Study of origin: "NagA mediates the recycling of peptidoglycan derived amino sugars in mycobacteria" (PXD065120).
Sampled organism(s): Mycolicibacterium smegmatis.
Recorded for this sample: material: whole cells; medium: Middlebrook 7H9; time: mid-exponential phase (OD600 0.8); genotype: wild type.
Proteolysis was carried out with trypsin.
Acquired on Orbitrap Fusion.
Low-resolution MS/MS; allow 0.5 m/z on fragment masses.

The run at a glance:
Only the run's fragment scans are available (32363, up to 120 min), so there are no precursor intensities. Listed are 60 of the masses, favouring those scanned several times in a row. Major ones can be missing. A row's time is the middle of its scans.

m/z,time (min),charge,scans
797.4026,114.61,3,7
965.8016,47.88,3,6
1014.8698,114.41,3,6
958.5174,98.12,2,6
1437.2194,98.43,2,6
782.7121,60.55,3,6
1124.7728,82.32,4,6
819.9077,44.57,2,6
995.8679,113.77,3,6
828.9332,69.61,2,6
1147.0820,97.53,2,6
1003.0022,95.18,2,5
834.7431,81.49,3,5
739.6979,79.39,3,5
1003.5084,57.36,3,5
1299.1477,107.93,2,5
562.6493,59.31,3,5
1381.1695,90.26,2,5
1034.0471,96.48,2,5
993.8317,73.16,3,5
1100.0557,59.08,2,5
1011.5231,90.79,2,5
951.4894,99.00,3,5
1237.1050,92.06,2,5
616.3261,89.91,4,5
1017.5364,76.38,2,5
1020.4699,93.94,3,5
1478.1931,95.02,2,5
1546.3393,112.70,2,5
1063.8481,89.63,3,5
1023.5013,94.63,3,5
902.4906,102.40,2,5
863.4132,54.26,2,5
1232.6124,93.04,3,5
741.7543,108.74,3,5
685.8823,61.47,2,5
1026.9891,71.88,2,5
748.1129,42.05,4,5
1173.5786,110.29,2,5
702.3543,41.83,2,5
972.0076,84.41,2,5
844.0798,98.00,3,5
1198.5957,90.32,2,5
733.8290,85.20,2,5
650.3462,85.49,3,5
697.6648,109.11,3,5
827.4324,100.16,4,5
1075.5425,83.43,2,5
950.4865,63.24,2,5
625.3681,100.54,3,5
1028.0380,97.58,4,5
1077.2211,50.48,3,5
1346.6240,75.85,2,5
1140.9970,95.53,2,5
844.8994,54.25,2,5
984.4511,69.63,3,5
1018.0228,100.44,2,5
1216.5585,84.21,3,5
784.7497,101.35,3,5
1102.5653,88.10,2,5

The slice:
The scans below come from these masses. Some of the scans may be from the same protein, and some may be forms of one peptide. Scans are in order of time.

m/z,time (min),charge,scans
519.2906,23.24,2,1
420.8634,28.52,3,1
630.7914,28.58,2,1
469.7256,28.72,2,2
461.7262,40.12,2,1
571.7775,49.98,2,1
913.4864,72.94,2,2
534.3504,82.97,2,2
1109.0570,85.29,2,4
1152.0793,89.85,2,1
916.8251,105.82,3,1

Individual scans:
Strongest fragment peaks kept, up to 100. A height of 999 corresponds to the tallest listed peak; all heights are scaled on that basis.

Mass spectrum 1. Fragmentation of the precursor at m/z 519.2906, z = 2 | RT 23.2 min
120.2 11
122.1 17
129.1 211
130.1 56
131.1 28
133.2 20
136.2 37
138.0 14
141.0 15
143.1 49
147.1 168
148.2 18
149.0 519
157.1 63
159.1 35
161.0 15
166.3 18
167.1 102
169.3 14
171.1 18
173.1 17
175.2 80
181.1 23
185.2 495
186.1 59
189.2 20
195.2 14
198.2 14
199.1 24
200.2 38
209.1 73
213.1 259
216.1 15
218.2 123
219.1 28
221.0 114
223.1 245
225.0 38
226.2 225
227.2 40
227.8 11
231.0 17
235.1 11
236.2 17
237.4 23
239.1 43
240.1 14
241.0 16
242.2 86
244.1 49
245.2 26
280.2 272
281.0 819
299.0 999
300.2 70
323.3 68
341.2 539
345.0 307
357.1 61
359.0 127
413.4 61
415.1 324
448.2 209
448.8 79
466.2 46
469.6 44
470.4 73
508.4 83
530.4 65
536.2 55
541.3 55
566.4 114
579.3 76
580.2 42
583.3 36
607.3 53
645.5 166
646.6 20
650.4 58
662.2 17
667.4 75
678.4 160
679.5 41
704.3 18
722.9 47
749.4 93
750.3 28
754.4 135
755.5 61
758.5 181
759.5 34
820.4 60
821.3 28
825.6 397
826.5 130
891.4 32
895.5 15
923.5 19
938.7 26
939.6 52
Interpreted peaks: {"280.2": "b(3)", "129.1": "y(1)-H2O", "448.2": "y(9)^2", "758.5": "y(8)", "147.1": "y(1)", "645.5": "y(7)", "678.4": "b(7)", "218.2": "y(2)", "749.4": "b(8)", "508.4": "b(5)", "579.3": "b(6)", "530.4": "y(6)", "820.4": "b(9)", "650.4": "a(7)", "143.1": "b(2)", "679.5": "b(7) M+1", "200.2": "y(2)-H2O", "759.5": "y(8) M+1", "891.4": "b(10)", "750.3": "b(8) M+1", "821.3": "b(9) M+1", "646.6": "y(7) M+1"}
Match: AAHLDAVAAAK [0.99]

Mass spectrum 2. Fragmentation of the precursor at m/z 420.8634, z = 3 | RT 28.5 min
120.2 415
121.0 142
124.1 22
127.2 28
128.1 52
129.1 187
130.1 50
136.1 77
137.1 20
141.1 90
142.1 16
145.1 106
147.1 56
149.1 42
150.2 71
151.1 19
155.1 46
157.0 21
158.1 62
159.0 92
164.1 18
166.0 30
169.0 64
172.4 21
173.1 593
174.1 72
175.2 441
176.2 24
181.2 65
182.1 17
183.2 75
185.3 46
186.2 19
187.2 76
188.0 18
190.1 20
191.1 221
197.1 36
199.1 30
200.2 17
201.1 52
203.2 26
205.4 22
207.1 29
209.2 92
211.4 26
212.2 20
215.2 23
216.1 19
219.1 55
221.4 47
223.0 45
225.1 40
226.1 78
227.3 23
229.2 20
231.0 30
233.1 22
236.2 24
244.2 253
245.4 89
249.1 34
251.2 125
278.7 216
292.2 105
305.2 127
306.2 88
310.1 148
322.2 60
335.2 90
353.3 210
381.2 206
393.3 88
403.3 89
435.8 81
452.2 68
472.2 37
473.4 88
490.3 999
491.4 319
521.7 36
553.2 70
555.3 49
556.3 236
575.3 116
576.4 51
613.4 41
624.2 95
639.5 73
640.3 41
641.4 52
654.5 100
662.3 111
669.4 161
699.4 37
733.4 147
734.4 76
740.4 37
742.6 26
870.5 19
Interpreted peaks: {"490.3": "y(4)", "175.2": "y(1)", "120.2": "imm. F", "491.4": "y(4) M+1", "191.1": "a(2)", "733.4": "y(7)", "305.2": "y(2)-NH3", "662.3": "y(6)", "393.3": "y(3)", "473.4": "y(4)-NH3", "435.8": "y(8)^2", "734.4": "y(7) M+1", "322.2": "y(2)", "219.1": "b(2)", "870.5": "y(8)"}
Match: FAGDHAGDPAFR [0.99]

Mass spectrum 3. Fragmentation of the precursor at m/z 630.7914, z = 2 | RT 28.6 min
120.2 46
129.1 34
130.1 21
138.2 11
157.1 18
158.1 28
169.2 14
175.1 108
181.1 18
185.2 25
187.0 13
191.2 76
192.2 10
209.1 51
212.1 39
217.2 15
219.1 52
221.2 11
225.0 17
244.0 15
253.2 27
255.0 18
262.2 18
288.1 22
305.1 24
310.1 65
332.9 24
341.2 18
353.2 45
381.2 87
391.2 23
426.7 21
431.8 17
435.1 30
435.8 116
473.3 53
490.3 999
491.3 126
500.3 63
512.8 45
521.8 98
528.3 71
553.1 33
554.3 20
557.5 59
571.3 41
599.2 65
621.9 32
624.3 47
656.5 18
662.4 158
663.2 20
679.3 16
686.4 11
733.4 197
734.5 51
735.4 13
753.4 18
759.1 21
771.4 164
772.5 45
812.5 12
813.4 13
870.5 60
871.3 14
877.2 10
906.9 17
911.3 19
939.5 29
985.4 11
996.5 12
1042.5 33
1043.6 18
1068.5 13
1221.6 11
Same neutral mass as scan 2, in a different charge state and at about the same time. The peaks in common include that scan's b(2), y(1), y(4), y(6), y(7), y(8) and y(8)^2.
Interpreted peaks: {"490.3": "y(4)", "733.4": "y(7)", "771.4": "b(8)", "662.4": "y(6)", "491.3": "y(4) M+1", "435.8": "y(8)^2", "175.1": "y(1)", "521.8": "y(10)^2", "191.2": "a(2)", "528.3": "b(5)", "599.2": "b(6)", "500.3": "a(5)", "870.5": "y(8)", "557.5": "y(11)^2", "473.3": "y(4)-NH3", "219.1": "b(2)", "734.5": "y(7) M+1", "512.8": "y(10)-H2O^2", "772.5": "b(8) M+1", "571.3": "a(6)", "1042.5": "y(10)", "621.9": "parent-H2O^2", "939.5": "b(10)", "158.1": "y(1)-NH3", "391.2": "b(4)", "663.2": "y(6) M+1", "1043.6": "y(10) M+1", "871.3": "y(8) M+1"}
Match: FAGDHAGDPAFR [0.99]

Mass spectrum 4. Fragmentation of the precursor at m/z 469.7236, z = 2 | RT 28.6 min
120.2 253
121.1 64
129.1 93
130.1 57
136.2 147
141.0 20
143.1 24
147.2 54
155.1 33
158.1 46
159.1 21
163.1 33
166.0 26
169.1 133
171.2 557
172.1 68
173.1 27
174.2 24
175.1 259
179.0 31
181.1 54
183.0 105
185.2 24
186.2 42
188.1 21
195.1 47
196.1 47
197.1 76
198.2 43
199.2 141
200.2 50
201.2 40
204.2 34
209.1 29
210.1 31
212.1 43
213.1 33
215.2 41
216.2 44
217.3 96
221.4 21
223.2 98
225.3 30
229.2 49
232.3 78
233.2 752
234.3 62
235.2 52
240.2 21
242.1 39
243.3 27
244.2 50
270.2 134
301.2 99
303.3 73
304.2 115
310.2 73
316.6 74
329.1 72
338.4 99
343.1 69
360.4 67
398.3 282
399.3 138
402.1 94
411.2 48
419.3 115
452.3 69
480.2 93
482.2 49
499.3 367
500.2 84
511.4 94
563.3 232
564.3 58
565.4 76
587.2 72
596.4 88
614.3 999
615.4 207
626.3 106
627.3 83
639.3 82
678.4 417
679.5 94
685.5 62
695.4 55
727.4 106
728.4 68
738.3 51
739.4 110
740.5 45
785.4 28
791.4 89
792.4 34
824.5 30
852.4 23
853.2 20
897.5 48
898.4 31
Interpreted peaks: {"233.2": "a(2)", "678.4": "y(6)", "175.1": "y(1)", "563.3": "y(5)", "304.2": "y(2)-H2O", "419.3": "y(3)", "679.5": "y(6) M+1", "791.4": "y(7)", "564.3": "y(5) M+1", "792.4": "y(7) M+1"}
Match: FLDGSPM(ox)R [0.98]

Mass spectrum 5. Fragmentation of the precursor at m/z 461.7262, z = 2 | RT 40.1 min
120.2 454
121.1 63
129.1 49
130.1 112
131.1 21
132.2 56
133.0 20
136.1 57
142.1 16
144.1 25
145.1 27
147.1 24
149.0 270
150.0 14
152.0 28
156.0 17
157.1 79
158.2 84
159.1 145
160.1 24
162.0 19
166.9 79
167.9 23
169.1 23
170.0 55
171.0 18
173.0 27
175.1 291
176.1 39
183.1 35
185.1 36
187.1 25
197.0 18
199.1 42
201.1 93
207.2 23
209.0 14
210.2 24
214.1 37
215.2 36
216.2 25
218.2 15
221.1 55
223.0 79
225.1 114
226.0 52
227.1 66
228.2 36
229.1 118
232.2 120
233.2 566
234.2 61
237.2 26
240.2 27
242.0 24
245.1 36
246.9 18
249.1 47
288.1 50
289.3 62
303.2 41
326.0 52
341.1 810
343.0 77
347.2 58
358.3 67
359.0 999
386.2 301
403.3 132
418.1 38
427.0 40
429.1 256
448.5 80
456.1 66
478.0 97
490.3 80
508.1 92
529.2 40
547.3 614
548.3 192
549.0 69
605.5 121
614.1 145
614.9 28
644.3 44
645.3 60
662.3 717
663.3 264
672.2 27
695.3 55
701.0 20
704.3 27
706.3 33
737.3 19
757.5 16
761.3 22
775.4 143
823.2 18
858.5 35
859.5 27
Against scan 4, the neutral mass is about 15.99 Da lighter. Recurring here: that scan's y(1). Moved by the same mass: that scan's y(3) to 403.3, y(5) to 547.3, y(6) to 662.3, y(7) to 775.4.
Interpreted peaks: {"662.3": "y(6)", "547.3": "y(5)", "233.2": "a(2)", "386.2": "y(3)-NH3", "175.1": "y(1)", "663.3": "y(6) M+1", "548.3": "y(5) M+1", "775.4": "y(7)", "403.3": "y(3)", "158.2": "y(1)-NH3", "490.3": "y(4)", "157.1": "y(1)-H2O", "645.3": "y(6)-NH3", "288.1": "y(2)-H2O", "644.3": "y(6)-H2O"}
Match: FLDGSPMR [0.99]

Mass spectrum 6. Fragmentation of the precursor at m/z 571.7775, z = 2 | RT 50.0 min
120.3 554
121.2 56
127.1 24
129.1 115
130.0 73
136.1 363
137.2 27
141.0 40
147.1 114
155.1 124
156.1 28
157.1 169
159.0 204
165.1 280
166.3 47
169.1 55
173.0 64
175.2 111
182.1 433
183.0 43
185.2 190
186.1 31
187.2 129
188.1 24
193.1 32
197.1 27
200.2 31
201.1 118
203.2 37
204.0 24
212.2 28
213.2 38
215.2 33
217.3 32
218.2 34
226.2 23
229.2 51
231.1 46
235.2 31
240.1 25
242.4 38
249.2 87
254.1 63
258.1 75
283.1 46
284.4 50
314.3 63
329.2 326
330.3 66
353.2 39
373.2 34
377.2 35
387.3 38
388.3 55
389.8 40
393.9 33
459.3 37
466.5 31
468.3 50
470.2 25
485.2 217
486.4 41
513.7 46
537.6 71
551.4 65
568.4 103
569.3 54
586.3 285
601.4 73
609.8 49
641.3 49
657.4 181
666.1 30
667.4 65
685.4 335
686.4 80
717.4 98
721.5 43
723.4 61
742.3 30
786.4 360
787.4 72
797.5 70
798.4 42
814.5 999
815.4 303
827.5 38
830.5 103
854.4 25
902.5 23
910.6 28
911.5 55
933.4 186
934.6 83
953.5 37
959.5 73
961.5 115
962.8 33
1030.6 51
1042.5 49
Interpreted peaks: {"814.5": "b(7)", "120.3": "imm. F", "182.1": "y(1)", "136.1": "imm. Y", "685.4": "b(6)", "329.2": "y(2)", "815.4": "b(7) M+1", "586.3": "b(5)", "165.1": "y(1)-NH3", "485.2": "b(4)", "933.4": "a(8)", "657.4": "a(6)", "961.5": "b(8)", "568.4": "b(5)-H2O", "686.4": "b(6) M+1", "667.4": "b(6)-H2O", "254.1": "b(2)-NH3", "468.3": "b(4)-NH3", "486.4": "b(4) M+1", "353.2": "b(3)-NH3", "854.4": "y(7)-H2O"}
Match: NRVDTVEFY [0.99]

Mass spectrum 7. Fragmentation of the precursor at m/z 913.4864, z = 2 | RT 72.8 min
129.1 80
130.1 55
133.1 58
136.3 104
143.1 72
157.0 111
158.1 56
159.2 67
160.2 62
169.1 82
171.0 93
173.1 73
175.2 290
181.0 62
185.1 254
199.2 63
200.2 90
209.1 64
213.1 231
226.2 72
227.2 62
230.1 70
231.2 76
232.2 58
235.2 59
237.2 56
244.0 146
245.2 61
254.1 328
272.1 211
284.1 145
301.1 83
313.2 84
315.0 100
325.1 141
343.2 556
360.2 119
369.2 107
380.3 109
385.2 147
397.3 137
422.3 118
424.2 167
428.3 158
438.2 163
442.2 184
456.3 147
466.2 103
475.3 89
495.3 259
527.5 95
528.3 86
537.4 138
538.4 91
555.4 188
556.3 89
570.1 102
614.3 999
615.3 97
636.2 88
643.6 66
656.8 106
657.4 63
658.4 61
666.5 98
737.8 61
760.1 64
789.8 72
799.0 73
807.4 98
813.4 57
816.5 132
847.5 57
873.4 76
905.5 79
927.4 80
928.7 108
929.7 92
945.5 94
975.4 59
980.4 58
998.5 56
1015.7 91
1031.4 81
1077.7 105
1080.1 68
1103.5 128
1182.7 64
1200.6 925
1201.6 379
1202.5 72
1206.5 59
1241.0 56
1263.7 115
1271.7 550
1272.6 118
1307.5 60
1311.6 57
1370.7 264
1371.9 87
Interpreted peaks: {"614.3": "y(6)", "1200.6": "y(12)", "343.2": "b(4)", "1271.7": "y(13)", "1201.6": "y(12) M+1", "254.1": "b(3)-H2O", "175.2": "y(1)", "1370.7": "y(14)", "272.1": "b(3)", "555.4": "b(6)", "438.2": "b(5)-H2O", "428.3": "a(5)", "456.3": "b(5)", "537.4": "b(6)-H2O", "816.5": "y(8)", "1103.5": "y(11)", "1272.6": "y(13) M+1", "615.3": "y(6) M+1", "527.5": "a(6)", "945.5": "y(9)", "556.3": "b(6) M+1", "636.2": "y(13)^2", "1371.9": "y(14) M+1", "927.4": "y(9)-H2O", "159.2": "b(2)", "1182.7": "y(12)-H2O", "998.5": "y(10)-H2O"}
Match: ASIAIVAPSAESDPLASAR [0.99]

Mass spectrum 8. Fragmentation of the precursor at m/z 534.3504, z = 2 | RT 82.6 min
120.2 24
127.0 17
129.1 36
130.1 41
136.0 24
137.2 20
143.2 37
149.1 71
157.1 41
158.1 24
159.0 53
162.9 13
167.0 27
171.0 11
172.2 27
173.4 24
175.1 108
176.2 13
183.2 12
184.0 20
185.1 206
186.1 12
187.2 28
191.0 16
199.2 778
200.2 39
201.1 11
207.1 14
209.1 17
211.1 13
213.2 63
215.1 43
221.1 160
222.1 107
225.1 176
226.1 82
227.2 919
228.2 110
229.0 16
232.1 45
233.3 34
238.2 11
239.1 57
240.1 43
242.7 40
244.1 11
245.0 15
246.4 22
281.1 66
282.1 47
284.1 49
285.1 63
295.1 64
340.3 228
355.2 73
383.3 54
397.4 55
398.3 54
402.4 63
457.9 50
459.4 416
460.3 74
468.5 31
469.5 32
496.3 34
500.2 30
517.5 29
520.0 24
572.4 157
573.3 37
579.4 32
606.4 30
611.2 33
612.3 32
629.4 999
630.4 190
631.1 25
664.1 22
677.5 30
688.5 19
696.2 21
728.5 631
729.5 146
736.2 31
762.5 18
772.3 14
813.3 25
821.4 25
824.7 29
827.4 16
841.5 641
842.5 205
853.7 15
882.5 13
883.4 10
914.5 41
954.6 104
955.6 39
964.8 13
Interpreted peaks: {"629.4": "y(7)", "227.2": "b(2)", "199.2": "a(2)", "841.5": "y(9)", "728.5": "y(8)", "459.4": "y(5)", "340.3": "b(3)", "842.5": "y(9) M+1", "630.4": "y(7) M+1", "572.4": "y(6)", "729.5": "y(8) M+1", "175.1": "y(1)", "954.6": "y(10)", "460.3": "y(5) M+1", "402.4": "y(4)", "232.1": "y(2)", "215.1": "y(2)-NH3", "955.6": "y(10) M+1", "573.3": "y(6) M+1", "496.3": "b(5)"}
Match: ILLVGLGGIGR [0.99]

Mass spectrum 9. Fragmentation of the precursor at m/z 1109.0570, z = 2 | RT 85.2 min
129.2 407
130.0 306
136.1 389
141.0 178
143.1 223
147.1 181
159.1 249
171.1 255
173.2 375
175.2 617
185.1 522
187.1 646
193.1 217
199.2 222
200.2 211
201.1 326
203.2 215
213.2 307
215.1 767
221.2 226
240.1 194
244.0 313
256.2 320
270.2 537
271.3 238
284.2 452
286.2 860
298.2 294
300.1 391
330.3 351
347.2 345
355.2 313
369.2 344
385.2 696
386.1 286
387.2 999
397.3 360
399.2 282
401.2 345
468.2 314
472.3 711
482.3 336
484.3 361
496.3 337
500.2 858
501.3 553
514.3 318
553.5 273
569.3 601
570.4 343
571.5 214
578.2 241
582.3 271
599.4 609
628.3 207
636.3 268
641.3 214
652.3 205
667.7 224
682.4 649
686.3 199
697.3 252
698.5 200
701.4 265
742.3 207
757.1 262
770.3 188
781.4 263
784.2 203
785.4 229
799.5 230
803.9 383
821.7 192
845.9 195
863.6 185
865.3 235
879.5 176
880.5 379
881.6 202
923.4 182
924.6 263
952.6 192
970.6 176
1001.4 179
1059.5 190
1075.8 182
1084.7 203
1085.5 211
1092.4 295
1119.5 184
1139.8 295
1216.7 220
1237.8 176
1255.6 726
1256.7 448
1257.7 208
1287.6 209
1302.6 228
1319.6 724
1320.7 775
Interpreted peaks: {"387.2": "b(4)", "500.2": "b(5)", "215.1": "b(2)", "1319.6": "y(13)", "472.3": "a(5)", "187.1": "a(2)", "599.4": "b(6)", "129.2": "y(1)-H2O", "880.5": "b(9)-H2O", "330.3": "b(3)", "369.2": "b(4)-H2O", "482.3": "b(5)-H2O", "578.2": "y(5)", "785.4": "b(8)", "1302.6": "y(13)-NH3", "881.6": "b(9)-H2O M+1", "147.1": "y(1)"}
Match: DVDGIVVSLPGTAATENM(ox)VNAK [0.99]

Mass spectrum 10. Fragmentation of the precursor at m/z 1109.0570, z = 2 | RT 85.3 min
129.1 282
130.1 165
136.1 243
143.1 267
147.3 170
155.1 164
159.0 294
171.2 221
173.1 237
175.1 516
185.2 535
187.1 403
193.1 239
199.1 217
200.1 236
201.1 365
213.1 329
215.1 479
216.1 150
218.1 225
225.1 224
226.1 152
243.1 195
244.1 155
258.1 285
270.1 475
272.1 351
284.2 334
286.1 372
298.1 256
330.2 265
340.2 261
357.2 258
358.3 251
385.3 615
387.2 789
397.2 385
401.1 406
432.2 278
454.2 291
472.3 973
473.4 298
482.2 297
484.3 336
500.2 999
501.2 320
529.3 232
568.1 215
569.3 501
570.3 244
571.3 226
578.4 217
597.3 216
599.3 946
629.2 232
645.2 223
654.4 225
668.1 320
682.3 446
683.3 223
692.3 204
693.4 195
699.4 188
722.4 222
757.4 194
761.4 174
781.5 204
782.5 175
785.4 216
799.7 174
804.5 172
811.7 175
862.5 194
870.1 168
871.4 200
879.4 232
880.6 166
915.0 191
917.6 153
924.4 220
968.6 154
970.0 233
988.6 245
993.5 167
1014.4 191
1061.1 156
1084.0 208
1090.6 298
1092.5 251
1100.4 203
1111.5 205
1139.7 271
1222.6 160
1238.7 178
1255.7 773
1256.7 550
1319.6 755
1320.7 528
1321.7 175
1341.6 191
Same precursor as scan 9 and at about the same time. Recurring here: scan 9's b(2), b(3), b(4), b(5), b(6), b(8), y(5) and y(13).
Interpreted peaks: {"500.2": "b(5)", "472.3": "a(5)", "599.3": "b(6)", "387.2": "b(4)", "1319.6": "y(13)", "1320.7": "y(13) M+1", "215.1": "b(2)", "187.1": "a(2)", "201.1": "y(2)-NH3", "501.2": "b(5) M+1", "482.2": "b(5)-H2O", "129.1": "y(1)-H2O", "330.2": "b(3)", "200.1": "y(2)-H2O", "218.1": "y(2)", "578.4": "y(5)", "785.4": "b(8)", "692.3": "y(6)", "757.4": "a(8)", "993.5": "y(9)", "1222.6": "y(12)"}
Match: DVDGIVVSLPGTAATENM(ox)VNAK [0.99]

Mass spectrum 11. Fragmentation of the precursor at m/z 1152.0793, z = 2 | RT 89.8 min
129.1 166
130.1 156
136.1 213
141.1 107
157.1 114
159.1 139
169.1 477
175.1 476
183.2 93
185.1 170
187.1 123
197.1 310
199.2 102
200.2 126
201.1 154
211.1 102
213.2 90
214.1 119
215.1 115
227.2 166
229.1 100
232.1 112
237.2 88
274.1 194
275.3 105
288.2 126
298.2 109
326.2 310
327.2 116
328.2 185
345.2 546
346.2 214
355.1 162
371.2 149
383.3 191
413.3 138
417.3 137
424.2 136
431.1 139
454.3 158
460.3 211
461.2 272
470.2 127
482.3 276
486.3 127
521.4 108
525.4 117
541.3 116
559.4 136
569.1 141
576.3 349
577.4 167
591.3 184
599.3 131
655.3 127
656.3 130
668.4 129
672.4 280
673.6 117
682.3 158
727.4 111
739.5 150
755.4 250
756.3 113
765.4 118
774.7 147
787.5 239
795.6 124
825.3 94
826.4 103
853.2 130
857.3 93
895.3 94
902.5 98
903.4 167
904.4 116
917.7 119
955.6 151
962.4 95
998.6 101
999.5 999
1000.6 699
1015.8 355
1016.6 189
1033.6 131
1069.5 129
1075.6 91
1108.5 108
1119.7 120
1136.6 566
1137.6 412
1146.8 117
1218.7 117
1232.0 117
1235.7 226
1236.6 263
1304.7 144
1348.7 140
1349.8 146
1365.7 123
Interpreted peaks: {"999.5": "y(9)", "1000.6": "y(9) M+1", "1136.6": "y(10)", "345.2": "y(3)", "175.1": "y(1)", "1137.6": "y(10) M+1", "1015.8": "y(19)^2 or b(20)^2", "672.4": "y(6)", "755.4": "b(8)", "787.5": "y(7)", "1235.7": "y(11)", "460.3": "y(4)", "274.1": "b(3)", "955.6": "b(10)", "739.5": "y(13)^2", "371.2": "b(4)", "1349.8": "y(12) M+1", "1304.7": "b(13)", "1348.7": "y(12)", "559.4": "y(5)", "599.3": "b(6)", "656.3": "b(7)", "853.2": "y(16)^2", "470.2": "b(5)", "917.7": "y(17)^2", "673.6": "y(6) M+1", "1218.7": "y(11)-NH3", "157.1": "y(1)-H2O", "756.3": "b(8) M+1", "727.4": "a(8)", "1108.5": "y(21)^2", "826.4": "b(9)", "902.5": "y(8)"}
Match: SGEPVEGVAELVHPDDLVDAVR [0.99]

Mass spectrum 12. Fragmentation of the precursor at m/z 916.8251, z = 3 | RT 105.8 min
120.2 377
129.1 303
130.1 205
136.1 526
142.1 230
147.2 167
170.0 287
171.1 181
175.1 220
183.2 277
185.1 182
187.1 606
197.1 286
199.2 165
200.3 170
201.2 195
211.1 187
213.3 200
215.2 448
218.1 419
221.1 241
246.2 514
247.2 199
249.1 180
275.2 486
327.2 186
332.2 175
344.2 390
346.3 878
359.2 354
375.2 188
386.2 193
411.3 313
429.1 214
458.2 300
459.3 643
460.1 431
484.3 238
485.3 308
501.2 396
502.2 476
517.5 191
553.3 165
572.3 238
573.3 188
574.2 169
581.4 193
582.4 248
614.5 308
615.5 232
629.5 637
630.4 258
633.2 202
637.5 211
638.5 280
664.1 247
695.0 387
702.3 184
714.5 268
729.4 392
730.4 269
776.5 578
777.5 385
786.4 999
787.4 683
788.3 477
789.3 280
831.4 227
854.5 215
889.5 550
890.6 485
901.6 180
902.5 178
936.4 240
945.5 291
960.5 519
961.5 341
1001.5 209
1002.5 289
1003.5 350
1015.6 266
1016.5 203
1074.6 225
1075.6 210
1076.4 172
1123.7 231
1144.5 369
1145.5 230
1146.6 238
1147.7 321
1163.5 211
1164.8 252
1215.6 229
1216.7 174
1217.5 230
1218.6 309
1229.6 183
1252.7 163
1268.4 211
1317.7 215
Interpreted peaks: {"346.3": "y(4)", "459.3": "y(5)", "629.5": "y(7)", "187.1": "a(2)", "776.5": "y(8)", "889.5": "y(9)", "136.1": "imm. Y", "960.5": "y(10)", "275.2": "y(3)", "215.2": "b(2)", "218.1": "y(2)", "729.4": "y(22)^3", "344.2": "b(3)-H2O", "120.2": "imm. F", "961.5": "y(10) M+1", "1015.6": "b(10)", "630.4": "y(7) M+1", "936.4": "y(18)^2", "572.3": "y(6)", "1123.7": "y(11)", "1215.6": "b(12)", "1016.5": "b(10) M+1", "1216.7": "b(12) M+1", "147.2": "y(1)", "1252.7": "y(12)"}
Match: ITFTTSAGVHAEPLAEYALFGLLAGAK [0.99]

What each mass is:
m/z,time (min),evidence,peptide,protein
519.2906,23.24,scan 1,AAHLDAVAAAK,Pyridoxamine 5'-phosphate oxidase family protein (A0R6E4)
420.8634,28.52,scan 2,FAGDHAGDPAFR,"D-isomer specific 2-hydroxyacid dehydrogenase, NAD-binding (A0QXT8)"
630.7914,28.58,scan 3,FAGDHAGDPAFR,"D-isomer specific 2-hydroxyacid dehydrogenase, NAD-binding (A0QXT8)"
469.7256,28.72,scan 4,FLDGSPM(ox)R,"D-isomer specific 2-hydroxyacid dehydrogenase, NAD-binding (A0QXT8)"
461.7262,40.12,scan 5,FLDGSPMR,"D-isomer specific 2-hydroxyacid dehydrogenase, NAD-binding (A0QXT8)"
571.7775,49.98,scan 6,NRVDTVEFY,"D-isomer specific 2-hydroxyacid dehydrogenase, NAD-binding (A0QXT8)"
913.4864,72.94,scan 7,ASIAIVAPSAESDPLASAR,Pyridoxamine 5'-phosphate oxidase family protein (A0R6E4)
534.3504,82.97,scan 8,ILLVGLGGIGR,"D-isomer specific 2-hydroxyacid dehydrogenase, NAD-binding (A0QXT8)"
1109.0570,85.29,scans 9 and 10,DVDGIVVSLPGTAATENM(ox)VNAK,"D-isomer specific 2-hydroxyacid dehydrogenase, NAD-binding (A0QXT8)"
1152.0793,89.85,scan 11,SGEPVEGVAELVHPDDLVDAVR,"D-isomer specific 2-hydroxyacid dehydrogenase, NAD-binding (A0QXT8)"
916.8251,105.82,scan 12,ITFTTSAGVHAEPLAEYALFGLLAGAK,"D-isomer specific 2-hydroxyacid dehydrogenase, NAD-binding (A0QXT8)"

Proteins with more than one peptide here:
- Scans 1 and 7: 2 peptides of Pyridoxamine 5'-phosphate oxidase family protein (MSMEG_6519, A0R6E4). These scans cover residues 89-107 and 127-137 of its 266 residues.
- Scans 2, 3, 4, 5, 6, 8, 9, 10, 11 and 12: 7 peptides of D-isomer specific 2-hydroxyacid dehydrogenase, NAD-binding (MSMEG_3422, A0QXT8). These scans cover residues 36-47, 114-140, 168-178, 197-240 and 327-343 of its 343 residues.